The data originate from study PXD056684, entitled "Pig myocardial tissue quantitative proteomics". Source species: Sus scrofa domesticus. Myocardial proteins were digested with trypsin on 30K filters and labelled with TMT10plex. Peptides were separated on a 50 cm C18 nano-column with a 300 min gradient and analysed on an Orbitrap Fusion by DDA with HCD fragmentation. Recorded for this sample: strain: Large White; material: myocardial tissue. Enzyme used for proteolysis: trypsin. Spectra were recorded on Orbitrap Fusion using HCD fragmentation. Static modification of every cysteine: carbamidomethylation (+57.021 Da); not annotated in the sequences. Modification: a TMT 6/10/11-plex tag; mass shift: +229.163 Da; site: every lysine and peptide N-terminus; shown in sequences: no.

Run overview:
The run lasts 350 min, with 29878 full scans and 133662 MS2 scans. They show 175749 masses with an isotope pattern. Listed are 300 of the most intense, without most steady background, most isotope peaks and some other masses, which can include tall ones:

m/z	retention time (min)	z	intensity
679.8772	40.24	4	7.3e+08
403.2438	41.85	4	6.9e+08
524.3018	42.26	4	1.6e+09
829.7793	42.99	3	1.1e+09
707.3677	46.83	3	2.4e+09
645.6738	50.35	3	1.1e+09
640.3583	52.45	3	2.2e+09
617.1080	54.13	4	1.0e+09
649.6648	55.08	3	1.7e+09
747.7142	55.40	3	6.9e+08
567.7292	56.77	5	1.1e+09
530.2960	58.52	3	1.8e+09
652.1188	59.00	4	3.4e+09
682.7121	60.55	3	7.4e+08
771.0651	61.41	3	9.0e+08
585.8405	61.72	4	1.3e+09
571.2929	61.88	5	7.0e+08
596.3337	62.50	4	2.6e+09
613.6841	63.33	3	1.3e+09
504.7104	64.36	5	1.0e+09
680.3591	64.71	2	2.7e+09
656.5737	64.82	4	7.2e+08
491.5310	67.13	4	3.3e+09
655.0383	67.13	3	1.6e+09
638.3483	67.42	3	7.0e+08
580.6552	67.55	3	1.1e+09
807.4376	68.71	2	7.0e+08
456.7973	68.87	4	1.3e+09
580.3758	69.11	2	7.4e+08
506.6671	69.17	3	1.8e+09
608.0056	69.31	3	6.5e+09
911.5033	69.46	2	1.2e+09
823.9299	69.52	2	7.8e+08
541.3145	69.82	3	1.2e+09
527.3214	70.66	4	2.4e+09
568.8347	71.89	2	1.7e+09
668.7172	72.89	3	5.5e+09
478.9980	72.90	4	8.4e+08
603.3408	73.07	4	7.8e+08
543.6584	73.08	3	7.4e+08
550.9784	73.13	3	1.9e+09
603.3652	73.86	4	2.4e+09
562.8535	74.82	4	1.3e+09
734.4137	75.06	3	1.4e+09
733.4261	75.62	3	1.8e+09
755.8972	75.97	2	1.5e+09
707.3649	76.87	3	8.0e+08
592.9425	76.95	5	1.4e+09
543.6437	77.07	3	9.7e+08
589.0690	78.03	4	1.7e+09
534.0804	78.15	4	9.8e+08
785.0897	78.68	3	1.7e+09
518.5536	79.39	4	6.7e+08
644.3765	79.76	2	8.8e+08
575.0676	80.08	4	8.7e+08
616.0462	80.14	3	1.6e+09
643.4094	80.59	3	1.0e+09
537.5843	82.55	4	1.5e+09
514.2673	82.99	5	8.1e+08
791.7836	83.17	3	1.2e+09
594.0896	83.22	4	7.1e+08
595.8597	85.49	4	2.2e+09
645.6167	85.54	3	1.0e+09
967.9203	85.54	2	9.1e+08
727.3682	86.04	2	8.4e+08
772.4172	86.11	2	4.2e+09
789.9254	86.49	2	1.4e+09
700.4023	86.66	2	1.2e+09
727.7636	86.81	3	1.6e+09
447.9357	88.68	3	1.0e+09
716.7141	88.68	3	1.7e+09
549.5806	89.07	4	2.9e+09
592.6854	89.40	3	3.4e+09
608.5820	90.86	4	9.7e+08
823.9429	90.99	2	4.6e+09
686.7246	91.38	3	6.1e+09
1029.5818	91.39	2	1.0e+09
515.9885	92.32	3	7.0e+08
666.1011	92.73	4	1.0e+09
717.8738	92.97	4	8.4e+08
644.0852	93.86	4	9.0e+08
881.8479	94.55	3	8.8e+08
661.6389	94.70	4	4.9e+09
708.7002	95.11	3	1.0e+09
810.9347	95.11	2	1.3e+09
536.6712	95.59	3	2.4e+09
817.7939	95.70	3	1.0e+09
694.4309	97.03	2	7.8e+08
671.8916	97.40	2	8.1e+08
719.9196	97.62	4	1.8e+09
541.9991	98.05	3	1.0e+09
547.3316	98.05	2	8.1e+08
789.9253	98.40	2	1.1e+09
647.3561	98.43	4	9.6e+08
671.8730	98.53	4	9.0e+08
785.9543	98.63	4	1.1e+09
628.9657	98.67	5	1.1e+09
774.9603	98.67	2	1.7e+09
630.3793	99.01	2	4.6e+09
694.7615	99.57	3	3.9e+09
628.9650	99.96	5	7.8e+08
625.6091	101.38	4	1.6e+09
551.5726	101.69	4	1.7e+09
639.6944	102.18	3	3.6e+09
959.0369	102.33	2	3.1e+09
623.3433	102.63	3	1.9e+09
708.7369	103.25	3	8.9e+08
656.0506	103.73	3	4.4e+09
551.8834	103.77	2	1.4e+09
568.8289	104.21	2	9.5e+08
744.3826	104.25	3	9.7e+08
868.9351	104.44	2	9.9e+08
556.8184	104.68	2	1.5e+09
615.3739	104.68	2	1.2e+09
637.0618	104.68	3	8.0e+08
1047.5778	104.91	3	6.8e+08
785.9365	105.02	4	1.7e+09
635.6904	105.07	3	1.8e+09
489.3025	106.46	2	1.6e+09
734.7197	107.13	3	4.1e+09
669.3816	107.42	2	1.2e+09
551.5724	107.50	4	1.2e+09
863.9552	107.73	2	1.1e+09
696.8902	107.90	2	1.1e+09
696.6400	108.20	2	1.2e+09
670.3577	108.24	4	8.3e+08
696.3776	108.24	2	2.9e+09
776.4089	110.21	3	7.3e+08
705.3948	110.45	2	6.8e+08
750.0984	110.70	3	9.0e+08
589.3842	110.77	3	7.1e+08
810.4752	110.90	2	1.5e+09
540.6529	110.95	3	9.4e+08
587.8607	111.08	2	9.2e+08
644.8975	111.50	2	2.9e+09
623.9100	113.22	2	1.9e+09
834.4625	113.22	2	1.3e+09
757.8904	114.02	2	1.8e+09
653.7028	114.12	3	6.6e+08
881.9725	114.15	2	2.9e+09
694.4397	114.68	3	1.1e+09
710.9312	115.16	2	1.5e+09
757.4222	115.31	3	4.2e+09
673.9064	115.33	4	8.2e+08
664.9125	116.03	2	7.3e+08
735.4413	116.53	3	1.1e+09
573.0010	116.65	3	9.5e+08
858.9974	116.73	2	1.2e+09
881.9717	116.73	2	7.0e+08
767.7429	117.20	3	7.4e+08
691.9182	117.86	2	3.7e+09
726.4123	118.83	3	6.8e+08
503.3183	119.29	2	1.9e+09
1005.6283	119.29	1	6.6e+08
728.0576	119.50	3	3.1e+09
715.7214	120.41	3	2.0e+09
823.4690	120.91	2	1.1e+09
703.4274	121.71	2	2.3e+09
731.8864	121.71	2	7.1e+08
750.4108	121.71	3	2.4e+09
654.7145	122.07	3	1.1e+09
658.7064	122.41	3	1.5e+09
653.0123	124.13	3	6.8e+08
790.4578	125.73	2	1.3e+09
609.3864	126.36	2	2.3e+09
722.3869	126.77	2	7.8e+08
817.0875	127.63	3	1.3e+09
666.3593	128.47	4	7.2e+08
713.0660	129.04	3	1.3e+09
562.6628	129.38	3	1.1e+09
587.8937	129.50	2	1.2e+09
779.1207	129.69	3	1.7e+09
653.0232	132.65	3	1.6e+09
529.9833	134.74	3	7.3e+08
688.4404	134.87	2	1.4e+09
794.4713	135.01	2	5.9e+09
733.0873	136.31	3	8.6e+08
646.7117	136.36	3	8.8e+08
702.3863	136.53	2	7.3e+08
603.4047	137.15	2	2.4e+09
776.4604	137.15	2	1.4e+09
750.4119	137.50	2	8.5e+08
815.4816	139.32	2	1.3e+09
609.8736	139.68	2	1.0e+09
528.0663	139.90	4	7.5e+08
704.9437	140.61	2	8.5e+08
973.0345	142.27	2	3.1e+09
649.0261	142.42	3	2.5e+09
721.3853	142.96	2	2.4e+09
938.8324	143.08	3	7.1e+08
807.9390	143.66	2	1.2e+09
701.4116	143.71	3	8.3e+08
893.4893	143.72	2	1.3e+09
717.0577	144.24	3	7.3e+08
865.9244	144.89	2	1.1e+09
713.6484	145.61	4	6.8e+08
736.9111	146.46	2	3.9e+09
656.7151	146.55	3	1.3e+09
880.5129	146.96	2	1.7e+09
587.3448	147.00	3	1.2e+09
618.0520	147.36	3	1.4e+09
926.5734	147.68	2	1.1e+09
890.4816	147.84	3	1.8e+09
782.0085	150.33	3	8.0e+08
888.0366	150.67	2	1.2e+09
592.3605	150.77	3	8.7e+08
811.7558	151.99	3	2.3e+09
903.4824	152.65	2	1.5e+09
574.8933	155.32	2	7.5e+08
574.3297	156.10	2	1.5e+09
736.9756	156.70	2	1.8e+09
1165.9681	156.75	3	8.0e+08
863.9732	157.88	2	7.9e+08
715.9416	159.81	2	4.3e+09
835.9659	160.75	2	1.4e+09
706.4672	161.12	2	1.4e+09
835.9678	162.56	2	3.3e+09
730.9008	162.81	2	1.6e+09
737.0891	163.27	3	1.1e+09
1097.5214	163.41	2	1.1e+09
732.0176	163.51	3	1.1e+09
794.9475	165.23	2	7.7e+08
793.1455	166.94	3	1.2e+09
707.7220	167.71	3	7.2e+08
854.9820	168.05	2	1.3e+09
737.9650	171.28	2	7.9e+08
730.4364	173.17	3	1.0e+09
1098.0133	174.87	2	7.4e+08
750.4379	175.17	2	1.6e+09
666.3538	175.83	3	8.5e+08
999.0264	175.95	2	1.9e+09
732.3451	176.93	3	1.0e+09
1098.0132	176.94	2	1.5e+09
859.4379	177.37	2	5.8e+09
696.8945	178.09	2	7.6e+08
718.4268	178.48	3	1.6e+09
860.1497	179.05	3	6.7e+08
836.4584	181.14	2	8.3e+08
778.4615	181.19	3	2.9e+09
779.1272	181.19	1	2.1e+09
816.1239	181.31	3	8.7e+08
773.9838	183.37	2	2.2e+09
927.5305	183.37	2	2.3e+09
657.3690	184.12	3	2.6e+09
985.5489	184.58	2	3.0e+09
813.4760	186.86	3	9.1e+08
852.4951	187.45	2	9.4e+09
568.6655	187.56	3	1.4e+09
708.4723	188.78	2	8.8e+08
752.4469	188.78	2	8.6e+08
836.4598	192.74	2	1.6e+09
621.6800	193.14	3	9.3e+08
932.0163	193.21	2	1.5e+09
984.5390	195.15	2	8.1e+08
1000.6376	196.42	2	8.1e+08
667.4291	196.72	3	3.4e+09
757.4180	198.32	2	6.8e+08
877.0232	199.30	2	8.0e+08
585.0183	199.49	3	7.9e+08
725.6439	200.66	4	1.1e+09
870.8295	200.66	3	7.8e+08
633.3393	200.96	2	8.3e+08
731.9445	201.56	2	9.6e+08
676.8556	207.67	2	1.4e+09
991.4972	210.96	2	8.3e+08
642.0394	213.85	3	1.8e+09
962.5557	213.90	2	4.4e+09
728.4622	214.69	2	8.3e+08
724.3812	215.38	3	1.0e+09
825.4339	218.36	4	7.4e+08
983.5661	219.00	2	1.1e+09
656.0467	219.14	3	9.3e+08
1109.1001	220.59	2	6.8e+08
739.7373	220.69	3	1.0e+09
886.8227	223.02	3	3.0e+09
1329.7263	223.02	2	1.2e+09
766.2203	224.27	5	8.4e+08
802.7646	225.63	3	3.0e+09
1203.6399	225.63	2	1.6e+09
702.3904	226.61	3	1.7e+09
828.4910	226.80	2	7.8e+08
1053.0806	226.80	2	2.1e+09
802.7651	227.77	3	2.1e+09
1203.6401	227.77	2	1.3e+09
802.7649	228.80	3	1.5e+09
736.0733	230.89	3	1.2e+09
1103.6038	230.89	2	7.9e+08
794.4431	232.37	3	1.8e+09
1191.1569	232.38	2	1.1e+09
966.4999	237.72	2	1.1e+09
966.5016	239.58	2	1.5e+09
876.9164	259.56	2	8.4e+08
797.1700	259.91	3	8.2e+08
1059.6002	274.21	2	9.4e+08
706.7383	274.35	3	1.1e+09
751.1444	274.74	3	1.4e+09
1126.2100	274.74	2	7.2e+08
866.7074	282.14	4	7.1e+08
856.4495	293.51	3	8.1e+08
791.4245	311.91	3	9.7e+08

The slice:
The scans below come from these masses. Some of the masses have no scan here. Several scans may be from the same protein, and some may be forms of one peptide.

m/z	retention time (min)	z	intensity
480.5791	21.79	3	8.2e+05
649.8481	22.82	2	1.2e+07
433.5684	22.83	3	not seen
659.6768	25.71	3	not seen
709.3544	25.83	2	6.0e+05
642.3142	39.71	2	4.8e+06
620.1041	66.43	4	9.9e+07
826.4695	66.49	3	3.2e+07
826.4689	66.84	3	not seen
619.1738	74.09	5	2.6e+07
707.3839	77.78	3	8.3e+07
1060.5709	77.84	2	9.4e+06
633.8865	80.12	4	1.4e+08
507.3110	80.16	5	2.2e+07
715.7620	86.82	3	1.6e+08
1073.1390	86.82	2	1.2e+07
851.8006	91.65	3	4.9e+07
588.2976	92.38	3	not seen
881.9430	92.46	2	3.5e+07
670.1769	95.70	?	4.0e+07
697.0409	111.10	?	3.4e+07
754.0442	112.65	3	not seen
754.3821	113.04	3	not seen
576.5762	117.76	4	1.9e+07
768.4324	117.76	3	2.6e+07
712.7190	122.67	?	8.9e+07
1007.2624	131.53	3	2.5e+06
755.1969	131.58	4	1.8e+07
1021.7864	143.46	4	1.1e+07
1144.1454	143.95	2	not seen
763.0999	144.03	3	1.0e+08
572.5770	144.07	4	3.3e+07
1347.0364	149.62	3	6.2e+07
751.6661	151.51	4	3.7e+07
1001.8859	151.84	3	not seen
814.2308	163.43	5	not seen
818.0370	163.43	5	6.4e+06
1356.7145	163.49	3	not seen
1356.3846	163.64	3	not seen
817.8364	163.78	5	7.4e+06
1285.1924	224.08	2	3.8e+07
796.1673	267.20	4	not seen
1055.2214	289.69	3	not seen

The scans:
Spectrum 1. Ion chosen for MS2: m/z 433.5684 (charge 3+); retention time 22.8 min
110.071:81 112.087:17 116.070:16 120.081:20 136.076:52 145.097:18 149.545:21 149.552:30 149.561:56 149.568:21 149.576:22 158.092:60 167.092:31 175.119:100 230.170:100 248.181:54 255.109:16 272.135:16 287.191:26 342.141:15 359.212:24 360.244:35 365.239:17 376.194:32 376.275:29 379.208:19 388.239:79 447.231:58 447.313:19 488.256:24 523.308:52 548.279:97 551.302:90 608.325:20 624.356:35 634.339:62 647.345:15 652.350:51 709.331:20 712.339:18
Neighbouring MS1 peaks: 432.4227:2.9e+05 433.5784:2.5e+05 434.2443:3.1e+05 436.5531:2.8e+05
First choice: GTYTVTASNR, probability 99%
Source protein: Titin (A0A8D1CN76)
Labelled peaks: {"230.170": "tag ion", "175.119": "y1", "548.279": "y5", "551.302": "b3", "388.239": "b2", "634.339": "b4-H2O", "158.092": "y1-NH3", "447.231": "y4", "136.076": "imm(Y)", "523.308": "a3", "652.350": "b4", "360.244": "a2", "624.356": "a4", "376.194": "y3", "287.191": "b1", "112.087": "imm(R-NH3)", "272.135": "y2-NH3", "647.345": "y6"}

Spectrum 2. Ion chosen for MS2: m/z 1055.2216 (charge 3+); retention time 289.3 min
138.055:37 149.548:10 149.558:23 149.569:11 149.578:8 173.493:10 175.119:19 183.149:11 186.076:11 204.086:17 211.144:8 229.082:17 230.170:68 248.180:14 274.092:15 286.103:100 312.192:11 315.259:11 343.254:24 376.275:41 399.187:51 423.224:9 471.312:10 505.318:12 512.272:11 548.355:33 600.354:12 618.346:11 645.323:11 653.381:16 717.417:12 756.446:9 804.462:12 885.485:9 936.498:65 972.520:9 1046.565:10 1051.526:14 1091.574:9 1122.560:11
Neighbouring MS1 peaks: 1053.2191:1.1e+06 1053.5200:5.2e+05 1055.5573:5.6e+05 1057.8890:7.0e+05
First choice: GSMLVSWTPPLDNGGSPITGYWLEK, probability 90%
Source protein: Titin (A0A8D1CN76)
Labelled peaks: {"230.170": "tag ion", "376.275": "y1", "717.417": "b5", "505.318": "y2", "618.346": "b4", "972.520": "b7-H2O", "1091.574": "b8"}
Probably mixed in: IQEGVESLAGYADIFLR, 2+, precursor 1055.57. Ions: y1 175.119, b2 471.312, y4 548.355, b3 600.354, b5 756.446, b6 885.485

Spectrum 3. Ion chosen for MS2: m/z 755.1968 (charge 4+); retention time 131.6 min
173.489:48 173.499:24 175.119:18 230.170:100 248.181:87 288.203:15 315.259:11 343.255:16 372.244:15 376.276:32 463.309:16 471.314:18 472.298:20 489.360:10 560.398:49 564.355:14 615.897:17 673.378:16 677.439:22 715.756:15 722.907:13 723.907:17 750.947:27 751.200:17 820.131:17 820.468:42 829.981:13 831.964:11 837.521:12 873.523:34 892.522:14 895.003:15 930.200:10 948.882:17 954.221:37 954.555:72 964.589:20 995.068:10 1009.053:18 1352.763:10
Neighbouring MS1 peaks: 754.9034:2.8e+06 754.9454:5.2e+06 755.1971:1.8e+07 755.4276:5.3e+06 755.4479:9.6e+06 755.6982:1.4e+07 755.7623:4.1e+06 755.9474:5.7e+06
First choice: IEWSKNETVIEKPTDALK, probability 99%
Source protein: Titin (A0A8D1CN76)
Labelled peaks: {"230.170": "tag ion", "560.398": "y3", "820.468": "b15^3 M+1", "873.523": "y6", "376.276": "y1", "750.947": "parent-NH3^4", "472.298": "b2", "751.200": "parent-NH3^4 M+1", "615.897": "y7^2", "820.131": "b15^3", "723.907": "b8^2", "673.378": "b7^2", "343.255": "b1", "715.756": "b12^3", "892.522": "y17^3", "829.981": "b10^2", "315.259": "a1", "489.360": "y2"}

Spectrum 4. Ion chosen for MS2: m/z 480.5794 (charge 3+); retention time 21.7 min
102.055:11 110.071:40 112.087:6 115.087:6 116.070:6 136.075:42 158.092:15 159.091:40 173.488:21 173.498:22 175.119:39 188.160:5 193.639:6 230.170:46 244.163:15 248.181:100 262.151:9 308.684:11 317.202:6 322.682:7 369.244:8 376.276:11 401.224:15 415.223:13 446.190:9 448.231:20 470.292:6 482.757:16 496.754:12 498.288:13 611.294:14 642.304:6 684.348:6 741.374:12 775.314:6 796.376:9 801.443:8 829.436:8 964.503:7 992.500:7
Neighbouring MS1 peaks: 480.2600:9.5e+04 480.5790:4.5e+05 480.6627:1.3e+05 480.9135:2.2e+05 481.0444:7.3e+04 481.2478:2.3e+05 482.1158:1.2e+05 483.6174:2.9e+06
First choice: REEGGAYWSR, probability 99%
Source protein: Titin (A0A8D1CN76)
Labelled peaks: {"230.170": "tag ion", "136.075": "imm(Y)", "159.091": "imm(W)", "175.119": "y1", "448.231": "y3", "158.092": "y1-NH3", "611.294": "y4", "415.223": "b6^2", "498.288": "b2-NH3", "496.754": "b7^2", "741.374": "b5-NH3", "102.055": "imm(E)", "796.376": "y7", "262.151": "y2", "829.436": "b6", "801.443": "a6", "322.682": "b3^2", "964.503": "a7", "992.500": "b7", "112.087": "imm(R-NH3)", "684.348": "b4-NH3", "193.639": "b1^2"}

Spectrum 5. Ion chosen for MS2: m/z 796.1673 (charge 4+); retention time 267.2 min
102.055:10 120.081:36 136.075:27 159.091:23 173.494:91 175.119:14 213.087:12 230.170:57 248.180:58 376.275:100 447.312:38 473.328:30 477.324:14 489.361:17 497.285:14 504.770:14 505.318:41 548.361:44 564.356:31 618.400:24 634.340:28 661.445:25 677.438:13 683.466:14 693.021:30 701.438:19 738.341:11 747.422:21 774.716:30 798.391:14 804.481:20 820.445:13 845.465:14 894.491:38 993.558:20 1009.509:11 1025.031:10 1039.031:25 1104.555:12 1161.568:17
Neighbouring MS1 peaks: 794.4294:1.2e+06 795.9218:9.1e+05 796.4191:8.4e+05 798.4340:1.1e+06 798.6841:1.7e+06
First choice: GSM(ox)LVSWTPPLDNGGSPITGYWLEK as its M+2 isotope, probability 80%; alternatively GSM(ox)LVSWTPPLDN(deam)GGSPITGYWLEK as its M+1 isotope, probability 10%
Deamidation and a 13C precursor both add about 1 Da.
Source protein: Titin (A0A8D1CN76)
Labelled peaks, assuming the first: {"376.275": "y1", "230.170": "tag ion", "505.318": "y2", "634.340": "b4", "136.075": "imm(Y)", "618.400": "y3", "159.091": "imm(W)", "804.481": "y4", "820.445": "b6", "102.055": "imm(E)"}

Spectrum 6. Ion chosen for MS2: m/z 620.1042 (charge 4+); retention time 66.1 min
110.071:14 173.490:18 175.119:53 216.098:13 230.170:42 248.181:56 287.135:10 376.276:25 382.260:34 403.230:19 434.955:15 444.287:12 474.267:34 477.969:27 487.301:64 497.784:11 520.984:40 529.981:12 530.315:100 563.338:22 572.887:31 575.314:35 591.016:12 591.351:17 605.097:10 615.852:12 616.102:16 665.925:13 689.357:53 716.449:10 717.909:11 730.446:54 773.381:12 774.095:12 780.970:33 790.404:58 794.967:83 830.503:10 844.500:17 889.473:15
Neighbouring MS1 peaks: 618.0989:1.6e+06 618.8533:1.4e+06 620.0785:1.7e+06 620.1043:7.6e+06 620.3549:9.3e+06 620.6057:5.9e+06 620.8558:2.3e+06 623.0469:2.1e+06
First choice: KKAEWEEVTNTAVER, probability 99%
Source protein: Titin (A0A8D1CN76)
Labelled peaks: {"530.315": "b7^3", "794.967": "b7^2", "487.301": "b6^3", "790.404": "y7", "730.446": "b6^2", "175.119": "y1", "689.357": "y6", "230.170": "tag ion", "575.314": "y5", "382.260": "b4^3", "474.267": "y4", "572.887": "b4^2", "563.338": "b8^3", "403.230": "y3", "844.500": "b8^2", "616.102": "parent-NH3^4 M+1", "889.473": "y8", "665.925": "b5^2", "216.098": "int. TN", "444.287": "b5^3", "773.381": "y7-NH3", "615.852": "parent-NH3^4", "287.135": "y2-NH3"}

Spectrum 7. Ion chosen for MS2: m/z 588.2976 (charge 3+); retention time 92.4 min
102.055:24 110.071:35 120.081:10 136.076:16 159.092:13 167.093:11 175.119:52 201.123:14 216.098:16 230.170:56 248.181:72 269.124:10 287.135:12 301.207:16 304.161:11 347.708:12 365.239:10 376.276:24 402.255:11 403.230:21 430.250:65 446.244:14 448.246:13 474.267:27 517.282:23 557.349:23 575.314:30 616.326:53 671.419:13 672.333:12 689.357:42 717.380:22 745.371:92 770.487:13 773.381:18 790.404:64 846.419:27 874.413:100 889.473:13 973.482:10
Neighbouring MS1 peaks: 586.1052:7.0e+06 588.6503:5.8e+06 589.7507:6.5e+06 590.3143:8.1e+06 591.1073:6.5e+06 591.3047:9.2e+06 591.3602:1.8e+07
Compared with scan 6, the neutral mass is about 714.52 Da lighter. Recurring here: that scan's y1, y3, y4, y5, y6, y7 and y8.
First choice: AEWEEVTNTAVER, probability 99%
Source protein: Titin (A0A8D1CN76)
Labelled peaks: {"874.413": "b5", "745.371": "b4", "430.250": "b2", "790.404": "y7", "230.170": "tag ion", "616.326": "b3", "175.119": "y1", "689.357": "y6", "575.314": "y5", "474.267": "y4", "846.419": "a5", "102.055": "imm(E)", "717.380": "a4", "403.230": "y3", "773.381": "y7-NH3", "216.098": "int. TN", "301.207": "b1", "201.123": "int. VT", "889.473": "y8", "159.092": "imm(W)", "672.333": "y6-NH3", "287.135": "y2-NH3", "304.161": "y2", "402.255": "a2", "973.482": "b6"}

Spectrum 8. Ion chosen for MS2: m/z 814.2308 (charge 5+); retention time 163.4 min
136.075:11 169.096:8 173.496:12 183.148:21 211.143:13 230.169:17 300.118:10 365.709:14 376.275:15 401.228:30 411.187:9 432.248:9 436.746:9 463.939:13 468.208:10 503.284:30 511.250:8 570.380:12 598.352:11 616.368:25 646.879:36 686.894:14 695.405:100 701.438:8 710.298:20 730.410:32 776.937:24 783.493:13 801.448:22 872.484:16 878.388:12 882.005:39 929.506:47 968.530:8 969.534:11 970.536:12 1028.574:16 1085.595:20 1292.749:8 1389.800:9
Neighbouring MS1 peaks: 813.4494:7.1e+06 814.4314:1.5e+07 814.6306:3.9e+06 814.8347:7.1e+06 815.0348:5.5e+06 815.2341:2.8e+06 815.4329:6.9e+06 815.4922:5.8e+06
First choice: AMAINAAGVGPPSEPSDPAVAGDPIYPPGPPSRPEVK, probability 90%
Source protein: Titin (A0A8D1CN76)
Labelled peaks: {"695.405": "y11^2", "929.506": "b8", "882.005": "y14^2", "646.879": "y10^2", "730.410": "b5", "503.284": "b3", "616.368": "b4", "776.937": "y12^2", "801.448": "b6", "183.148": "int. PI-CO", "1085.595": "b10", "230.169": "tag ion", "1028.574": "b9", "872.484": "b7", "376.275": "y1", "686.894": "y11-NH3^2", "211.143": "int. PI", "463.939": "y11^3", "136.075": "imm(Y)", "598.352": "y9^2", "468.208": "int. PSDPA", "300.118": "int. PSD", "1389.800": "y11", "411.187": "int. PPSE", "432.248": "b2", "1292.749": "y10", "701.438": "y4", "169.096": "int. PA", "511.250": "int. PAVAGD"}

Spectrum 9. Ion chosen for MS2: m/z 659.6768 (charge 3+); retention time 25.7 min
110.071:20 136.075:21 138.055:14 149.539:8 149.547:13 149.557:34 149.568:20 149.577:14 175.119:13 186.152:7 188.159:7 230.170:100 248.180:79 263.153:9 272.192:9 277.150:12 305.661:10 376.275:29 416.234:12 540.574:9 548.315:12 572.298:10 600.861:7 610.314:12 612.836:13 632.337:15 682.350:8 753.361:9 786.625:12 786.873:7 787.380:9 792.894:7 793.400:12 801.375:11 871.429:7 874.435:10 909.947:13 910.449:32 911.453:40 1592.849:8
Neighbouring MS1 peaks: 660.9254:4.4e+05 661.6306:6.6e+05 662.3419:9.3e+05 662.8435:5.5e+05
First choice: YGTSDECKSDK, probability 90%
Source protein: Titin (A0A8D1CN76)
Labelled peaks: {"230.170": "tag ion", "376.275": "y1", "136.075": "imm(Y)", "612.836": "y6^2", "793.400": "y10^2 M+1", "548.315": "y5^2", "801.375": "b10^2", "753.361": "b5", "792.894": "y10^2"}

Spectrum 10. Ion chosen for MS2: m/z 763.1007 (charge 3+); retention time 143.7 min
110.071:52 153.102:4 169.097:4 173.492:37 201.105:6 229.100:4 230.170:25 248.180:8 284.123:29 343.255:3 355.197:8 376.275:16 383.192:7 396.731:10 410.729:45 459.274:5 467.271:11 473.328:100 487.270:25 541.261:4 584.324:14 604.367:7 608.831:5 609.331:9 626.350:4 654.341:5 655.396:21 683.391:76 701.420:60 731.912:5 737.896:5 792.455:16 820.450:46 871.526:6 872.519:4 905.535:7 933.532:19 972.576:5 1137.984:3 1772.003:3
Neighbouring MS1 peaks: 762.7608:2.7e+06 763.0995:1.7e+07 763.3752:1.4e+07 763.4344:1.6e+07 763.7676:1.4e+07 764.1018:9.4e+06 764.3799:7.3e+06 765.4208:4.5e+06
First choice: AGEPVHIPADVTGLPMPK, probability 99%
Source protein: Titin (A0A8D1CN76)
Labelled peaks: {"473.328": "y2", "683.391": "b5", "701.420": "y4", "110.071": "imm(H)", "820.450": "b6", "410.729": "b6^2", "284.123": "int. GEP", "487.270": "b3", "230.170": "tag ion", "655.396": "a5", "933.532": "b7", "376.275": "y1", "792.455": "a6", "584.324": "b4", "467.271": "b7^2", "905.535": "a7", "383.192": "int. GEPV", "604.367": "y3", "871.526": "y6", "201.105": "int. PM-CO", "608.831": "b10^2", "972.576": "y7", "459.274": "a3", "229.100": "int. PM", "169.097": "int. PA", "541.261": "int. PADVTG"}

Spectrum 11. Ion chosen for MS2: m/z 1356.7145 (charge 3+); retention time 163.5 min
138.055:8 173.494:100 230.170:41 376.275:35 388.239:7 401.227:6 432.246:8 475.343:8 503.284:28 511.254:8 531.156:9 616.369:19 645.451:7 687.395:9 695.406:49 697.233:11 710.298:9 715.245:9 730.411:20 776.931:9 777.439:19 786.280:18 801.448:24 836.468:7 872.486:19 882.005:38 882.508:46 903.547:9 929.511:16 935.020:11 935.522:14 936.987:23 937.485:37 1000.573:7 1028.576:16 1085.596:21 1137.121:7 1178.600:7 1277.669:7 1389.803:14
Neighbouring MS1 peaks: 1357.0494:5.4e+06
First choice: AMAINAAGVGPPSEPSDPAVAGDPIYPPGPPSRPEVK as its M+1 isotope, probability 90%
Source protein: Titin (A0A8D1CN76)
Labelled peaks: {"695.406": "y11^2", "882.508": "y14^2 M+1", "230.170": "tag ion", "882.005": "y14^2", "376.275": "y1", "503.284": "b3", "801.448": "b6", "1085.596": "b10", "730.411": "b5", "777.439": "y12^2 M+1", "616.369": "b4", "872.486": "b7", "1028.576": "b9", "929.511": "b8", "1389.803": "y11", "776.931": "y12^2", "475.343": "y2", "511.254": "int. PAVAGD", "432.246": "b2", "1137.121": "y20^2", "1000.573": "a9", "1277.669": "y23-H2O^2"}

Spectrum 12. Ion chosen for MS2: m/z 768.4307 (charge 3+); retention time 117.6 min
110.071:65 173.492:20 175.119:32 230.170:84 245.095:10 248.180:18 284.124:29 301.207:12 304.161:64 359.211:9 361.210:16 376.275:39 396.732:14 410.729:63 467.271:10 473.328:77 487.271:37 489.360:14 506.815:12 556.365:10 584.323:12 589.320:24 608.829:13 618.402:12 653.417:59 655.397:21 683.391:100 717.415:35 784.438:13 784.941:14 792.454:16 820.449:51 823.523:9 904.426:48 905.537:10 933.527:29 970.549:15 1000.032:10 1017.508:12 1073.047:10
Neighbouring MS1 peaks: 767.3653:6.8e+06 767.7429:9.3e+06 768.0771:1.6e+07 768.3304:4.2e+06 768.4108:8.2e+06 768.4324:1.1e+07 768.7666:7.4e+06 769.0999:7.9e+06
Compared with scan 10, this peptide measures about 15.99 Da heavier. Shared peaks include that scan's b5, b6, b6^2, b7, b7^2, b10^2, y1 and y2. Shifted by that mass: scan 10's y4 to 717.415.
First choice: AGEPVHIPADVTGLPM(ox)PK, probability 99%
Source protein: Titin (A0A8D1CN76)
Labelled peaks: {"683.391": "b5", "230.170": "tag ion", "473.328": "y2", "110.071": "imm(H)", "410.729": "b6^2", "653.417": "y4-CH4SO", "820.449": "b6", "376.275": "y1", "487.271": "b3", "717.415": "y4", "284.124": "int. GEP", "933.527": "b7", "655.397": "a5", "792.454": "a6", "784.941": "b14-H2O^2", "608.829": "b10^2", "584.323": "b4", "301.207": "b1", "245.095": "int. PM(ox)", "467.271": "b7^2", "905.537": "a7", "556.365": "y3-CH4SO", "359.211": "y4^2", "823.523": "y6-CH4SO"}
Probably mixed in: MLDAEDIVNTPKPDER, 3+, precursor 767.74. Ions: y1 175.119, y2 304.161, b3 589.320, b6 904.426, y6 970.549, b7 1017.508

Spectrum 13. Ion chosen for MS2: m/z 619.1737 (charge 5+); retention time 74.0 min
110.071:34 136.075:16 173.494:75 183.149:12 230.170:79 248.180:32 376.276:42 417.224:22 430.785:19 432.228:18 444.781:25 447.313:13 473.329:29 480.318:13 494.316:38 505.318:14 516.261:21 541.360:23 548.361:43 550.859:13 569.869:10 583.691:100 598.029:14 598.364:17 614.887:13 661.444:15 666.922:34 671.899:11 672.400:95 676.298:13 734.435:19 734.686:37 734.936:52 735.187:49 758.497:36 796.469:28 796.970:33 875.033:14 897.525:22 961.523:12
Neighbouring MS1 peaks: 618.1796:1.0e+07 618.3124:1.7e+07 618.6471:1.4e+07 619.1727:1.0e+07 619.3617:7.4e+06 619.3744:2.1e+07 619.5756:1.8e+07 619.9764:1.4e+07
First choice: SDKVVIQDPYRPPGPPGKPK, probability 99%
Source protein: Titin (A0A8D1CN76)
Labelled peaks: {"583.691": "y12^3", "672.400": "b8^2", "230.170": "tag ion", "376.276": "y1", "494.316": "b5^2", "666.922": "y9^2", "473.329": "y2", "444.781": "b4^2", "541.360": "y6^2", "417.224": "int. PYR", "432.228": "b2", "136.075": "imm(Y)", "875.033": "y12^2", "614.887": "b7^2", "550.859": "b6^2", "569.869": "y7^2"}

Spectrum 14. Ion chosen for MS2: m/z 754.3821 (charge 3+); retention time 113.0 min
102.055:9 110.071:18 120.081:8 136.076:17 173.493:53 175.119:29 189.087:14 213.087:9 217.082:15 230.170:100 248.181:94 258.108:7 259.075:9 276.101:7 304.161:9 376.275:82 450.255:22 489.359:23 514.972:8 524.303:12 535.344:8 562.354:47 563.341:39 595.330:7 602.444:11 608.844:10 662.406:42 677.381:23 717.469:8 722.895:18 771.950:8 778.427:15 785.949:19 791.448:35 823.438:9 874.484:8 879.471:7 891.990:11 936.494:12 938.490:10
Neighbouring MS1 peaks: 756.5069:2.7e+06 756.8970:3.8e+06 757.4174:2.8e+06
First choice: GYIVEM(ox)QEEGTTDWK as its M+1 isotope, probability 99%
Source protein: Titin (A0A8D1CN76)
Labelled peaks: {"230.170": "tag ion", "376.275": "y1", "562.354": "y2", "662.406": "b4", "563.341": "b3", "791.448": "b5", "677.381": "y3", "450.255": "b2", "136.076": "imm(Y)", "217.082": "int. TD", "778.427": "y4", "189.087": "int. TD-CO", "936.494": "y6", "938.490": "b6", "102.055": "imm(E)", "535.344": "a3", "874.484": "b6-CH4SO", "879.471": "y5", "258.108": "int. QE", "276.101": "int. M(ox)Q"}

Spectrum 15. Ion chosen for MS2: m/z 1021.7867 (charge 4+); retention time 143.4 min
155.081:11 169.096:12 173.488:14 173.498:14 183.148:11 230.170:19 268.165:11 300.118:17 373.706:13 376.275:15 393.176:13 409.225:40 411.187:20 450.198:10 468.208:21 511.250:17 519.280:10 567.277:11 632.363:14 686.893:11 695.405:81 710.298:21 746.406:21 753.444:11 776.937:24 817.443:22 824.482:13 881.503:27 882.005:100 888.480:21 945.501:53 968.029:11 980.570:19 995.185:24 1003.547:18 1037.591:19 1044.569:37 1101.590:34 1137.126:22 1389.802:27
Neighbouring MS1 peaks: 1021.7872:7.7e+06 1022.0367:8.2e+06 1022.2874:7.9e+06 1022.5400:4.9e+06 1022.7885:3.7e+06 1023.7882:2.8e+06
First choice: AM(ox)AINAAGVGPPSEPSDPAVAGDPIYPPGPPSRPEVK as its M+1 isotope, probability 90%
Source protein: Titin (A0A8D1CN76)
Labelled peaks: {"882.005": "y14^2", "695.405": "y11^2", "945.501": "b8", "1044.569": "b9", "1101.590": "b10", "881.503": "b8-CH4SO", "1389.802": "y11", "776.937": "y12^2", "817.443": "b6", "1137.126": "y20^2", "888.480": "b7", "746.406": "b5", "468.208": "int. PSDPA", "411.187": "int. PPSE", "980.570": "b9-CH4SO", "1037.591": "b10-CH4SO", "230.170": "tag ion", "1003.547": "y17^2", "511.250": "int. PAVAGD", "300.118": "int. PSD", "376.275": "y1", "632.363": "b4", "824.482": "b7-CH4SO", "169.096": "int. PA", "753.444": "b6-CH4SO", "686.893": "y11-NH3^2", "567.277": "int. PSDPAV", "268.165": "int. PAV", "155.081": "int. GP", "968.029": "y16^2", "519.280": "b3"}

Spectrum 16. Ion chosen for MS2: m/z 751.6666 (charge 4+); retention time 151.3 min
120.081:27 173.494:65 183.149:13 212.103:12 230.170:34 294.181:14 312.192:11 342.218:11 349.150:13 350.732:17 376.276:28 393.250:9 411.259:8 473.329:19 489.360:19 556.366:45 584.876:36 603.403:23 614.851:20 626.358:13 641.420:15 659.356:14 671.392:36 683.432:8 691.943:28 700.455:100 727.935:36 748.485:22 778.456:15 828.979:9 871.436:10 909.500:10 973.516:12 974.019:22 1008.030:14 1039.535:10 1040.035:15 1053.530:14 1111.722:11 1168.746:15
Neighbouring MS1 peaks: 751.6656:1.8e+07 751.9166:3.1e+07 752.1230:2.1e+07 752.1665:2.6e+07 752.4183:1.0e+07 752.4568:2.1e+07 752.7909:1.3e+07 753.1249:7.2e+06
First choice: SVNEPDKLLTTCECVVPNLK, probability 99%
Source protein: Titin (A0A8D1CN76)
Labelled peaks: {"700.455": "y4", "671.392": "b8^2", "727.935": "b9^2", "230.170": "tag ion", "376.276": "y1", "603.403": "y3", "974.019": "b13^2 M+1", "614.851": "b7^2", "489.360": "y2", "350.732": "y4^2", "778.456": "b10^2", "1053.530": "b14^2", "659.356": "b4", "212.103": "int. PN", "973.516": "b13^2", "342.218": "y4-NH3^2", "871.436": "b6", "828.979": "b11^2", "683.432": "y4-NH3"}

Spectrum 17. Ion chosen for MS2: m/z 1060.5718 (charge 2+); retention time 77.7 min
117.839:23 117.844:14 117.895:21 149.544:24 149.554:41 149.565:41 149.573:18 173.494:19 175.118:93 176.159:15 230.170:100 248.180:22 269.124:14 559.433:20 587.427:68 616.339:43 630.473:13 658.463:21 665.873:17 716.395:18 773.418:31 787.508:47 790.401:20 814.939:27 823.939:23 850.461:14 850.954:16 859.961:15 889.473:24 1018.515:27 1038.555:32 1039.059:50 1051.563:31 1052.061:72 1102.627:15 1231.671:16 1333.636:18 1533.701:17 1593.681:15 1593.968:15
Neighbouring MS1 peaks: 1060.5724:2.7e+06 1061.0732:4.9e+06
Relative to scan 7, the neutral mass is about 357.26 Da heavier. The peaks in common include that scan's y1, y7 and y8. Shifted by that mass: scan 7's b1 to 658.463 (b2 here), b2 to 787.508 (b3 here), b4 to 1102.627 (b5 here), b5 to 1231.671 (b6 here).
First choice: KAEWEEVTNTAVER, probability 99%
Source protein: Titin (A0A8D1CN76)
Labelled peaks: {"230.170": "tag ion", "175.118": "y1", "1052.061": "parent-NH3^2", "587.427": "b1", "787.508": "b3", "773.418": "b9^2", "1051.563": "parent-H2O^2", "1018.515": "y9", "814.939": "b10-H2O^2", "889.473": "y8", "823.939": "b10^2", "658.463": "b2", "559.433": "a1", "790.401": "y7", "716.395": "b8^2", "1333.636": "y11", "1533.701": "y13", "665.873": "b7^2", "850.954": "b11-NH3^2", "1231.671": "b6", "1102.627": "b5", "850.461": "b11-H2O^2", "630.473": "a2"}

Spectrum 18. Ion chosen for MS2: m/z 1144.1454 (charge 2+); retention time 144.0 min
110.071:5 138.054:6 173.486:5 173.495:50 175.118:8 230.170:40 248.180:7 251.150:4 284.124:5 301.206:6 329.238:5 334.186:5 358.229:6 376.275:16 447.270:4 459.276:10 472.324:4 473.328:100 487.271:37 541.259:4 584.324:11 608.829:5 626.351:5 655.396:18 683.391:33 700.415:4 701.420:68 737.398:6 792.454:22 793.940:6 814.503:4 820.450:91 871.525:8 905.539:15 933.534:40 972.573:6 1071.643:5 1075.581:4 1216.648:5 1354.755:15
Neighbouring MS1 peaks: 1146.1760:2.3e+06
Same neutral mass as scan 10, in a different charge state and at about the same time. Recurring here: that scan's b6, b7, b10^2, y1, y2, y4, y6 and y7.
First choice: AGEPVHIPADVTGLPMPK, probability 99%
Source protein: Titin (A0A8D1CN76)
Labelled peaks: {"473.328": "y2", "820.450": "b6", "701.420": "y4", "230.170": "tag ion", "933.534": "b7", "487.271": "b3", "683.391": "b5", "792.454": "a6", "655.396": "a5", "376.275": "y1", "1354.755": "y11", "905.539": "a7", "584.324": "b4", "459.276": "a3", "871.525": "y6", "972.573": "y7", "737.398": "b13^2", "301.206": "b1", "358.229": "b2", "793.940": "b14^2", "608.829": "b10^2", "1071.643": "y8", "334.186": "int. PVH", "1216.648": "b10", "110.071": "imm(H)", "284.124": "int. GEP", "541.259": "int. PADVTG", "814.503": "y5", "447.270": "int. PVHI", "251.150": "int. HI"}

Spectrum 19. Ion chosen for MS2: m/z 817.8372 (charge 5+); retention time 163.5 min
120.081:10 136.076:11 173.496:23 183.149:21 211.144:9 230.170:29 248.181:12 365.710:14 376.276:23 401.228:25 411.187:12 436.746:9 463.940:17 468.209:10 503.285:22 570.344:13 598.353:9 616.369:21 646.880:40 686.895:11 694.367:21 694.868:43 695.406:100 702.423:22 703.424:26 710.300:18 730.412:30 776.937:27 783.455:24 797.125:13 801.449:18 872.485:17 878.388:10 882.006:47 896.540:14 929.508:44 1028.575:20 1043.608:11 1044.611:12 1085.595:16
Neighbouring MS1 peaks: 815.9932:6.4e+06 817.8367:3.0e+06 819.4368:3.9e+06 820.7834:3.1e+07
First choice: AMAINAAGVGP(ox)PSEPSDPAVAGDPIYPPGPPSRPEVK as its M+2 isotope, probability 15%; alternatively AMAINAAGVGPP(ox)SEPSDPAVAGDPIYPPGPPSRPEVK as its M+2 isotope, probability 15%; alternatively AMAINAAGVGPPSEP(ox)SDPAVAGDPIYPPGPPSRPEVK as its M+2 isotope, probability 15%; alternatively AMAINAAGVGPPSEPSDP(ox)AVAGDPIYPPGPPSRPEVK as its M+2 isotope, probability 15%
The doubt is over which residue is modified.
Source protein: Titin (A0A8D1CN76), if the peptide is right
Labelled peaks, assuming the first: {"695.406": "y11^2", "882.006": "y14^2", "929.508": "b8", "646.880": "y10^2", "730.412": "b5", "230.170": "tag ion", "776.937": "y12^2", "376.276": "y1", "503.285": "b3", "616.369": "b4", "183.149": "int. PI-CO", "1028.575": "b9", "801.449": "b6", "463.940": "y11^3", "872.485": "b7", "1085.595": "b10", "411.187": "int. PSEP", "686.895": "y11-NH3^2", "136.076": "imm(Y)", "468.209": "int. PSDPA", "598.353": "y9^2", "211.144": "int. PI"}

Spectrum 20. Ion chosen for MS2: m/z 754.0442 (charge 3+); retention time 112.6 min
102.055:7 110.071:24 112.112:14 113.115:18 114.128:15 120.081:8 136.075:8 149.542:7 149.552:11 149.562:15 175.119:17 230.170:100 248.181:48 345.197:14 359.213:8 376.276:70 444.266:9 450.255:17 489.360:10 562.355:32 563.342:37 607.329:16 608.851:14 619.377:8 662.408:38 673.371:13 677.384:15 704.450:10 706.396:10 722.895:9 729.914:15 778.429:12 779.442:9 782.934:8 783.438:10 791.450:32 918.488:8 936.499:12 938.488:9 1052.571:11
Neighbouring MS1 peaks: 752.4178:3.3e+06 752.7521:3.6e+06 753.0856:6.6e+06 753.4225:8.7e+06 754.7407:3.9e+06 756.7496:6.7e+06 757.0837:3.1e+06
First choice: GYIVEM(ox)QEEGTTDWK, probability 99%
Source protein: Titin (A0A8D1CN76)
Labelled peaks: {"230.170": "tag ion", "376.276": "y1", "662.408": "b4", "563.342": "b3", "791.450": "b5", "562.355": "y2", "450.255": "b2", "677.384": "y3", "778.429": "y4", "936.499": "y6", "938.488": "b6", "918.488": "y6-H2O", "136.075": "imm(Y)", "102.055": "imm(E)"}

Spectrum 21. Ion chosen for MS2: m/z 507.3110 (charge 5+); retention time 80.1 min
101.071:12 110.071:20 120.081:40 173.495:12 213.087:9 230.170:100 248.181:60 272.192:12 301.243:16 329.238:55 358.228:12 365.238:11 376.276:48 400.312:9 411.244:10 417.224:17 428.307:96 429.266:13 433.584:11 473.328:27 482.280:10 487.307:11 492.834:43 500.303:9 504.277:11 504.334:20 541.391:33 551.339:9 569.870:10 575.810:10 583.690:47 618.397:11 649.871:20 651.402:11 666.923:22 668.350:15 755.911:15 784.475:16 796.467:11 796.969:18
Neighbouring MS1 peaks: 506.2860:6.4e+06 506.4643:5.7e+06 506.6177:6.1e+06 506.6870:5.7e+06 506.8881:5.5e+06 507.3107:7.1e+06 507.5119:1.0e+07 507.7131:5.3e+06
Relative to scan 13, this peptide measures about 559.31 Da lighter. Shared peaks include scan 13's y1, y2, y7^2, y9^2 and y12^3.
First choice: VVIQDPYRPPGPPGKPK, probability 99%
Source protein: Titin (A0A8D1CN76)
Labelled peaks: {"230.170": "tag ion", "428.307": "b2", "329.238": "b1", "376.276": "y1", "583.690": "y12^3", "492.834": "y5^2", "541.391": "b3", "473.328": "y2", "666.923": "y9^2", "417.224": "int. PYR", "301.243": "a1", "784.475": "b5", "668.350": "int. PYRPPG", "101.071": "imm(Q)", "618.397": "y8^2", "569.870": "y7^2", "400.312": "a2", "213.087": "int. DP", "551.339": "y11^3"}

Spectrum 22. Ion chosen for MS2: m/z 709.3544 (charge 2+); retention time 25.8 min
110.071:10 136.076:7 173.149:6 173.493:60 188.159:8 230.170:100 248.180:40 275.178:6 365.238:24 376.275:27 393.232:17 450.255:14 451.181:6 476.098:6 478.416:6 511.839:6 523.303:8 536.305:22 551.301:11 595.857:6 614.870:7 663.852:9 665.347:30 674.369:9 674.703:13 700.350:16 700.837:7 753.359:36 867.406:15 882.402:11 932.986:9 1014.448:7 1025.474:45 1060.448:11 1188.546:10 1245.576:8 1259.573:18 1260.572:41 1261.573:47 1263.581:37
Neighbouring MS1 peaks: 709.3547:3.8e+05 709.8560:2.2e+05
First choice: YGTSDECK, probability 99%
Source protein: Titin (A0A8D1CN76)
Labelled peaks: {"230.170": "tag ion", "1025.474": "y7", "753.359": "b5", "665.347": "y3", "376.275": "y1", "365.238": "a1", "536.305": "y2", "393.232": "b1", "700.350": "parent-H2O^2", "867.406": "y5", "450.255": "b2", "551.301": "b3", "882.402": "b6", "523.303": "a3", "136.076": "imm(Y)", "700.837": "parent-NH3^2"}

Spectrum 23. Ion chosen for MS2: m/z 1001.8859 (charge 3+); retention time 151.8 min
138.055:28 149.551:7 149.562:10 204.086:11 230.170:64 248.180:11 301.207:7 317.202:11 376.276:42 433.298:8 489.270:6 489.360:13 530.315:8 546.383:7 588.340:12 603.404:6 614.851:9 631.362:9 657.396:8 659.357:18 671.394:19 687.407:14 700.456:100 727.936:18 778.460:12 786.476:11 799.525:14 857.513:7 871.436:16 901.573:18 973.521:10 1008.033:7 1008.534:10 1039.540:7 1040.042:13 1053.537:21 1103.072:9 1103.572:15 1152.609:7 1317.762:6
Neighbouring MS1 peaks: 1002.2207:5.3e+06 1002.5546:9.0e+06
The same neutral mass as scan 16, at another charge. Recurring here: that scan's b9^2, b10^2, b13^2, b14^2, y1, y2, y3 and y4.
First choice: SVNEPDKLLTTCECVVPNLK, probability 99%
Source protein: Titin (A0A8D1CN76)
Labelled peaks: {"700.456": "y4", "230.170": "tag ion", "376.276": "y1", "1053.537": "b14^2", "671.394": "b8^2", "659.357": "b4", "727.936": "b9^2", "871.436": "b6", "1103.572": "b15^2 M+1", "799.525": "y5", "489.360": "y2", "778.460": "b10^2", "317.202": "b1", "973.521": "b13^2", "1103.072": "b15^2", "614.851": "b7^2", "631.362": "a4", "530.315": "b3", "1152.609": "b16^2", "603.404": "y3"}

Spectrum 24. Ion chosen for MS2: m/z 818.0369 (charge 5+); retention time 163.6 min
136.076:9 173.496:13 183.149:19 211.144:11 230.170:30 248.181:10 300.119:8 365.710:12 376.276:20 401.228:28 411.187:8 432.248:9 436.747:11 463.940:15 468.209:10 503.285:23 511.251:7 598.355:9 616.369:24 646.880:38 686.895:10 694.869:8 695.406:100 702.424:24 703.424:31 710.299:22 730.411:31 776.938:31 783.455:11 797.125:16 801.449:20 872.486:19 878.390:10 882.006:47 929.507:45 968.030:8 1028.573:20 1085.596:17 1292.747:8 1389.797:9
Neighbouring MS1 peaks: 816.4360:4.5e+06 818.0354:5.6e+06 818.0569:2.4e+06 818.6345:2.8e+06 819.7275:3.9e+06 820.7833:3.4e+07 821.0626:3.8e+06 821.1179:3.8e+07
First choice: AMAINAAGVGP(ox)PSEPSDPAVAGDPIYPPGPPSRPEVK as its M+3 isotope, probability 25%; alternatively AMAINAAGVGPP(ox)SEPSDPAVAGDPIYPPGPPSRPEVK as its M+3 isotope, probability 25%; alternatively AMAINAAGVGPPSEP(ox)SDPAVAGDPIYPPGPPSRPEVK as its M+3 isotope, probability 20%; alternatively AMAINAAGVGPPSEPSDP(ox)AVAGDPIYPPGPPSRPEVK as its M+3 isotope, probability 20%
The doubt is over which residue is modified.
Source protein: Titin (A0A8D1CN76)
Labelled peaks, assuming the first: {"695.406": "y11^2", "882.006": "y14^2", "929.507": "b8", "646.880": "y10^2", "776.938": "y12^2", "730.411": "b5", "230.170": "tag ion", "616.369": "b4", "503.285": "b3", "376.276": "y1", "1028.573": "b9", "801.449": "b6", "183.149": "int. PI-CO", "872.486": "b7", "1085.596": "b10", "463.940": "y11^3", "211.144": "int. PI", "686.895": "y11-NH3^2", "468.209": "int. PSDPA", "136.076": "imm(Y)", "598.355": "y9^2", "432.248": "b2", "1389.797": "y11", "411.187": "int. PSEP", "300.119": "int. PSD", "968.030": "y16^2", "1292.747": "y10", "511.251": "int. PAVAGD"}

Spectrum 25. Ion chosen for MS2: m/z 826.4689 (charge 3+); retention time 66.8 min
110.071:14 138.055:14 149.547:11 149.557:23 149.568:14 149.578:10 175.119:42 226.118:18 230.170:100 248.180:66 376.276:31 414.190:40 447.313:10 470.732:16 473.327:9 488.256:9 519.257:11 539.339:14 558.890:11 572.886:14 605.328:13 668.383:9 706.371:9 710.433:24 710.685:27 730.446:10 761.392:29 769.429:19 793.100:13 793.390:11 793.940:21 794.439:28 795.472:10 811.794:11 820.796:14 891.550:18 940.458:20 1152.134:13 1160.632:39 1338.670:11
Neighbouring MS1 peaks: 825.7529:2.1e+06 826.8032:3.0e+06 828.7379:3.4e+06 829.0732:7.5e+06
Same neutral mass as scan 6, at another charge. Shared peaks include that scan's b4^2, b6^2 and y1.
First choice: KKAEWEEVTNTAVER, probability 60%
Source protein: Titin (A0A8D1CN76), if the peptide is right
Labelled peaks: {"230.170": "tag ion", "175.119": "y1", "572.886": "b4^2", "820.796": "parent-NH3^3", "1152.134": "b14^2", "730.446": "b6^2"}

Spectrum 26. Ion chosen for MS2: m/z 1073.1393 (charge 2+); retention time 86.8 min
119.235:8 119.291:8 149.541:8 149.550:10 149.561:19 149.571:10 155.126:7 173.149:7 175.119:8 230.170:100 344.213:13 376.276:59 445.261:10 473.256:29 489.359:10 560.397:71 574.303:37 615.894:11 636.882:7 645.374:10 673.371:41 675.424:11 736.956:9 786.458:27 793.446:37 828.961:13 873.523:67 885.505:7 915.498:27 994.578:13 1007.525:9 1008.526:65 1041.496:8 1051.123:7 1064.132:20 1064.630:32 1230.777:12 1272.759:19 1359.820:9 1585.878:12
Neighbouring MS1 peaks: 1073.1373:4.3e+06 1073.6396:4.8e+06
Against scan 3, the neutral mass is about 872.49 Da lighter. The peaks in common include scan 3's y1, y2, y3, y6 and y7^2.
First choice: NETVIEKPTDALK, probability 99%
Source protein: Titin (A0A8D1CN76)
Labelled peaks: {"230.170": "tag ion", "560.397": "y3", "873.523": "y6", "376.276": "y1", "673.371": "b4", "793.446": "b10^2", "574.303": "b3", "1064.630": "parent-NH3^2", "473.256": "b2", "786.458": "b5", "915.498": "b6", "1064.132": "parent-H2O^2", "1272.759": "b7", "828.961": "b11^2", "344.213": "b1", "1230.777": "y7", "1585.878": "b10", "615.894": "y7^2", "675.424": "y4", "645.374": "a4", "489.359": "y2", "445.261": "a2", "736.956": "y9^2", "1359.820": "y8", "885.505": "b12^2", "636.882": "b7^2"}

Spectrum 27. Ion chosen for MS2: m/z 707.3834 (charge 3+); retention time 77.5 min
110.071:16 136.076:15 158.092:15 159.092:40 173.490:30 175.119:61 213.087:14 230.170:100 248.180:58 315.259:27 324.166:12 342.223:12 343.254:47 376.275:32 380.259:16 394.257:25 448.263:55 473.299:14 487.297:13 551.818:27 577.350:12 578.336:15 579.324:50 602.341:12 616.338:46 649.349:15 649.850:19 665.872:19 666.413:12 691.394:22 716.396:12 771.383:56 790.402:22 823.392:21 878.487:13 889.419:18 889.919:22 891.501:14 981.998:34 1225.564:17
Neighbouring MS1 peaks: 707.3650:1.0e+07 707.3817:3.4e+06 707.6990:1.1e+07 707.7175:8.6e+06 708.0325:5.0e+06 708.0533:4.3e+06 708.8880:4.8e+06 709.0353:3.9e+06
Same neutral mass as scan 17, in a different charge state and at about the same time. Shared peaks include that scan's b7^2, b8^2, y1 and y7.
First choice: KAEWEEVTNTAVER, probability 99%
Source protein: Titin (A0A8D1CN76)
Labelled peaks: {"230.170": "tag ion", "175.119": "y1", "616.338": "b6^2", "159.092": "imm(W)", "551.818": "b5^2", "394.257": "b3^2", "790.402": "y7", "665.872": "b7^2", "158.092": "y1-NH3", "487.297": "b4^2", "716.396": "b8^2"}

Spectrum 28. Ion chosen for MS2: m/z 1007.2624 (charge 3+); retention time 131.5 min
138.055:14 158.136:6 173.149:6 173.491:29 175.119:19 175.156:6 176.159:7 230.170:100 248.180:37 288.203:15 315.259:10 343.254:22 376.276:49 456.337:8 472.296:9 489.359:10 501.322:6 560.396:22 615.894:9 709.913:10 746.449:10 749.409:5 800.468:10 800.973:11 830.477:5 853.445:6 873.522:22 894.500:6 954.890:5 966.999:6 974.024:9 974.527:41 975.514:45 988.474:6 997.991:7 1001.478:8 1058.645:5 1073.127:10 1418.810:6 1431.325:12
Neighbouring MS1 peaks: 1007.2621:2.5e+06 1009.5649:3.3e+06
First choice: IEWSKNETVIEKPTDALK as its M+2 isotope, probability 90%
Source protein: Titin (A0A8D1CN76)
Labelled peaks: {"230.170": "tag ion", "376.276": "y1", "560.396": "y3", "873.522": "y6", "343.254": "b1", "315.259": "a1", "489.359": "y2", "1073.127": "b12^2", "615.894": "y7^2", "472.296": "b2", "894.500": "b11^2"}

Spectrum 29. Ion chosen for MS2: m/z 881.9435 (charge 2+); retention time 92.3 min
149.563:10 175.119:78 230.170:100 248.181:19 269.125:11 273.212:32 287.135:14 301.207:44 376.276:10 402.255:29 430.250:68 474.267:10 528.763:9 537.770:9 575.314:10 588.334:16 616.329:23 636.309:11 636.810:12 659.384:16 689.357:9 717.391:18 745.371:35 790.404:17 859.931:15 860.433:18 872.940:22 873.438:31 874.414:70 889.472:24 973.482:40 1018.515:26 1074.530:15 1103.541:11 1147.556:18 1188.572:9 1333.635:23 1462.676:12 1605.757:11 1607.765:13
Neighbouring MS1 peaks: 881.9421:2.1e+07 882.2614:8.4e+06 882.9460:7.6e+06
The same neutral mass as scan 7, at another charge and at about the same time. Shared peaks include that scan's b5, b6, y1, y4, y5, y6, y7 and y8.
First choice: AEWEEVTNTAVER, probability 99%
Source protein: Titin (A0A8D1CN76)
Labelled peaks: {"230.170": "tag ion", "175.119": "y1", "874.414": "b5", "430.250": "b2", "301.207": "b1", "973.482": "b6", "745.371": "b4", "273.212": "a1", "873.438": "parent-NH3^2", "402.255": "a2", "1018.515": "y9", "889.472": "y8", "616.329": "b3", "1333.635": "y11", "872.940": "parent-H2O^2", "1147.556": "y10", "790.404": "y7", "588.334": "a3", "1074.530": "b7", "287.135": "y2-NH3", "1462.676": "y12", "474.267": "y4", "575.314": "y5", "689.357": "y6", "1188.572": "b8"}

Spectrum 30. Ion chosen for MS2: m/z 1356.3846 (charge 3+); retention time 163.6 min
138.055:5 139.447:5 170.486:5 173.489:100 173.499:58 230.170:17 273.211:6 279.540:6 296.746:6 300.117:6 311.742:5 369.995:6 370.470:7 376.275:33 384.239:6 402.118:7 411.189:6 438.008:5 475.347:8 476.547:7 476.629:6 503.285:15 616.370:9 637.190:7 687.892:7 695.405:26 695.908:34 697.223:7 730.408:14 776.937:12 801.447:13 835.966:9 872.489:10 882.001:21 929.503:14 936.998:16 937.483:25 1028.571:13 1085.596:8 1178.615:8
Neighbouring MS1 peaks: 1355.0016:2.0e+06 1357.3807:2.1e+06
The same neutral mass as scan 8, at another charge and at about the same time. Shared peaks include scan 8's b7, b8, b9, b10, y1, y11^2, y12^2 and y14^2.
First choice: AMAINAAGVGPPSEPSDPAVAGDPIYPPGPPSRPEVK, probability 90%
Source protein: Titin (A0A8D1CN76)
Labelled peaks: {"695.908": "y11^2 M+1", "376.275": "y1", "695.405": "y11^2", "882.001": "y14^2", "230.170": "tag ion", "503.285": "b3", "929.503": "b8", "730.408": "b5", "801.447": "b6", "1028.571": "b9", "776.937": "y12^2", "872.489": "b7", "616.370": "b4", "1085.596": "b10", "475.347": "y2", "273.211": "a1", "300.117": "int. PSD", "411.189": "int. PPSE"}

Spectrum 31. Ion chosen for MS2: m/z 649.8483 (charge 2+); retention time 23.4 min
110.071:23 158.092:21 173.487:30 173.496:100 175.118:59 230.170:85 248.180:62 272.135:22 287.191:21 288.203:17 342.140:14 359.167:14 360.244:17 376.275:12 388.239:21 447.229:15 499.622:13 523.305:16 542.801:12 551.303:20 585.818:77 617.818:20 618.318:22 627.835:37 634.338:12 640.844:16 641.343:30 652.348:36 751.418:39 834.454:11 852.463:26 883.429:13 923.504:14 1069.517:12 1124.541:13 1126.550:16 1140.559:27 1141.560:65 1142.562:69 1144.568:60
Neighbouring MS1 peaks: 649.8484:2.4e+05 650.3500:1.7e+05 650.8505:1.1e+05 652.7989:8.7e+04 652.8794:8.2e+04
The same neutral mass as scan 1, in a different charge state. Recurring here: scan 1's b1, b2, b3, b4, y1 and y4.
First choice: GTYTVTASNR, probability 99%
Source protein: Titin (A0A8D1CN76)
Labelled peaks: {"230.170": "tag ion", "175.118": "y1", "751.418": "b5", "652.348": "b4", "852.463": "b6", "272.135": "y2-NH3", "158.092": "y1-NH3", "388.239": "b2", "287.191": "b1", "551.303": "b3", "360.244": "a2", "523.305": "a3", "640.844": "parent-H2O^2", "447.229": "y4", "359.167": "y3-NH3", "923.504": "b7", "634.338": "b4-H2O", "834.454": "b6-H2O"}

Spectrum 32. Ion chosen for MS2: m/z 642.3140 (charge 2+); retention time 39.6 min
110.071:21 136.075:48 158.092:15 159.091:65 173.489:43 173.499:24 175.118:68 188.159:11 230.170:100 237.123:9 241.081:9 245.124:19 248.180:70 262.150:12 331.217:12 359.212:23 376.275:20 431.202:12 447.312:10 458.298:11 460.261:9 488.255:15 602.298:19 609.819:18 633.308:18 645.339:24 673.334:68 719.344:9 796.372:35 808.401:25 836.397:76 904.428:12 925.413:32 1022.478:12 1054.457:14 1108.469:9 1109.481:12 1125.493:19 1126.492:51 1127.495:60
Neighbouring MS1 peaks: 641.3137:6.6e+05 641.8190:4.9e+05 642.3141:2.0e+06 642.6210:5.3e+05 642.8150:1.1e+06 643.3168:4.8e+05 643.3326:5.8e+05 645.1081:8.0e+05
Compared with scan 4, this peptide measures about 156.10 Da lighter. Recurring here: scan 4's y1, y2 and y7. Shifted by that mass: that scan's b6 to 673.334 (b5 here), b7 to 836.397 (b6 here).
First choice: EEGGAYWSR, probability 99%
Source protein: Titin (A0A8D1CN76)
Labelled peaks: {"230.170": "tag ion", "836.397": "b6", "673.334": "b5", "175.118": "y1", "159.091": "imm(W)", "136.075": "imm(Y)", "796.372": "y7", "925.413": "y8", "808.401": "a6", "645.339": "a5", "359.212": "b1", "602.298": "b4", "245.124": "y2-NH3", "633.308": "parent-H2O^2", "488.255": "b2", "158.092": "y1-NH3", "262.150": "y2", "1022.478": "b7", "331.217": "a1", "431.202": "y3-NH3", "460.261": "a2"}

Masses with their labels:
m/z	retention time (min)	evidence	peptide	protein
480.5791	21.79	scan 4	REEGGAYWSR	Titin (A0A8D1CN76)
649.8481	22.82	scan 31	GTYTVTASNR	Titin (A0A8D1CN76)
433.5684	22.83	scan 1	GTYTVTASNR	Titin (A0A8D1CN76)
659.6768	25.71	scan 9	YGTSDECKSDK	Titin (A0A8D1CN76)
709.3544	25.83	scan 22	YGTSDECK	Titin (A0A8D1CN76)
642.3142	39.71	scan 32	EEGGAYWSR	Titin (A0A8D1CN76)
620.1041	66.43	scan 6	KKAEWEEVTNTAVER	Titin (A0A8D1CN76)
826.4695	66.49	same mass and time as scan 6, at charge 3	KKAEWEEVTNTAVER	Titin (A0A8D1CN76)
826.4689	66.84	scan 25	KKAEWEEVTNTAVER (uncertain)	Titin (A0A8D1CN76), if the peptide is right
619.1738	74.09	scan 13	SDKVVIQDPYRPPGPPGKPK	Titin (A0A8D1CN76)
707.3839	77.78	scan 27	KAEWEEVTNTAVER	Titin (A0A8D1CN76)
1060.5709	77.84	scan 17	KAEWEEVTNTAVER	Titin (A0A8D1CN76)
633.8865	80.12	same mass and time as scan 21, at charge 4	VVIQDPYRPPGPPGKPK	Titin (A0A8D1CN76)
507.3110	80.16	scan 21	VVIQDPYRPPGPPGKPK	Titin (A0A8D1CN76)
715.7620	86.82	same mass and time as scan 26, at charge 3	NETVIEKPTDALK	Titin (A0A8D1CN76)
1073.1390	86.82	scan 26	NETVIEKPTDALK	Titin (A0A8D1CN76)
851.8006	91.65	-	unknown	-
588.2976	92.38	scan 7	AEWEEVTNTAVER	Titin (A0A8D1CN76)
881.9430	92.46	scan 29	AEWEEVTNTAVER	Titin (A0A8D1CN76)
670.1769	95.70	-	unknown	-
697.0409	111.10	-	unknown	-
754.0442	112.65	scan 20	GYIVEM(ox)QEEGTTDWK	Titin (A0A8D1CN76)
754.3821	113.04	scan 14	GYIVEM(ox)QEEGTTDWK as its M+1 isotope	Titin (A0A8D1CN76)
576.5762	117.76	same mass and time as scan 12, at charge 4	AGEPVHIPADVTGLPM(ox)PK	Titin (A0A8D1CN76)
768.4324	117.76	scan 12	AGEPVHIPADVTGLPM(ox)PK	Titin (A0A8D1CN76)
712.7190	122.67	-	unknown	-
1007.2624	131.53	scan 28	IEWSKNETVIEKPTDALK as its M+2 isotope	Titin (A0A8D1CN76)
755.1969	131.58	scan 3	IEWSKNETVIEKPTDALK	Titin (A0A8D1CN76)
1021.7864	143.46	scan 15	AM(ox)AINAAGVGPPSEPSDPAVAGDPIYPPGPPSRPEVK as its M+1 isotope	Titin (A0A8D1CN76)
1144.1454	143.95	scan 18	AGEPVHIPADVTGLPMPK	Titin (A0A8D1CN76)
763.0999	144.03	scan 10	AGEPVHIPADVTGLPMPK	Titin (A0A8D1CN76)
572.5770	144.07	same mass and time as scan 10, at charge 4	AGEPVHIPADVTGLPMPK	Titin (A0A8D1CN76)
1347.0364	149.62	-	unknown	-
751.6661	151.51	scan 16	SVNEPDKLLTTCECVVPNLK	Titin (A0A8D1CN76)
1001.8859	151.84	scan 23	SVNEPDKLLTTCECVVPNLK	Titin (A0A8D1CN76)
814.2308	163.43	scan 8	AMAINAAGVGPPSEPSDPAVAGDPIYPPGPPSRPEVK	Titin (A0A8D1CN76)
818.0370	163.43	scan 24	AMAINAAGVGP(ox)PSEPSDPAVAGDPIYPPGPPSRPEVK as its M+3 isotope (site uncertain)	Titin (A0A8D1CN76)
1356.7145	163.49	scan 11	AMAINAAGVGPPSEPSDPAVAGDPIYPPGPPSRPEVK as its M+1 isotope	Titin (A0A8D1CN76)
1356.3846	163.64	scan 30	AMAINAAGVGPPSEPSDPAVAGDPIYPPGPPSRPEVK	Titin (A0A8D1CN76)
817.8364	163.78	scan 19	AMAINAAGVGP(ox)PSEPSDPAVAGDPIYPPGPPSRPEVK as its M+2 isotope (only a guess)	Titin (A0A8D1CN76), if the peptide is right
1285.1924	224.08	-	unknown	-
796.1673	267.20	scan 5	GSM(ox)LVSWTPPLDNGGSPITGYWLEK as its M+2 isotope (uncertain)	Titin (A0A8D1CN76)
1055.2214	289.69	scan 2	GSMLVSWTPPLDNGGSPITGYWLEK	Titin (A0A8D1CN76)

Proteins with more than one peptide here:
- Scans 1, 2, 3, 4, 5, 6, 7, 8, 9, 10, 11, 12, 13, 14, 15, 16, 17, 18, 20, 21, 22, 23, 24, 26, 27, 28, 29, 30, 31 and 32: 17 peptides of Titin (A0A8D1CN76). These scans cover residues 9009-9044, 9070-9079, 9139-9153, 9176-9203, 9210-9244, 9275-9311 and 9335-9369 of its 27023 residues. Scans 19 and 25 may belong here too.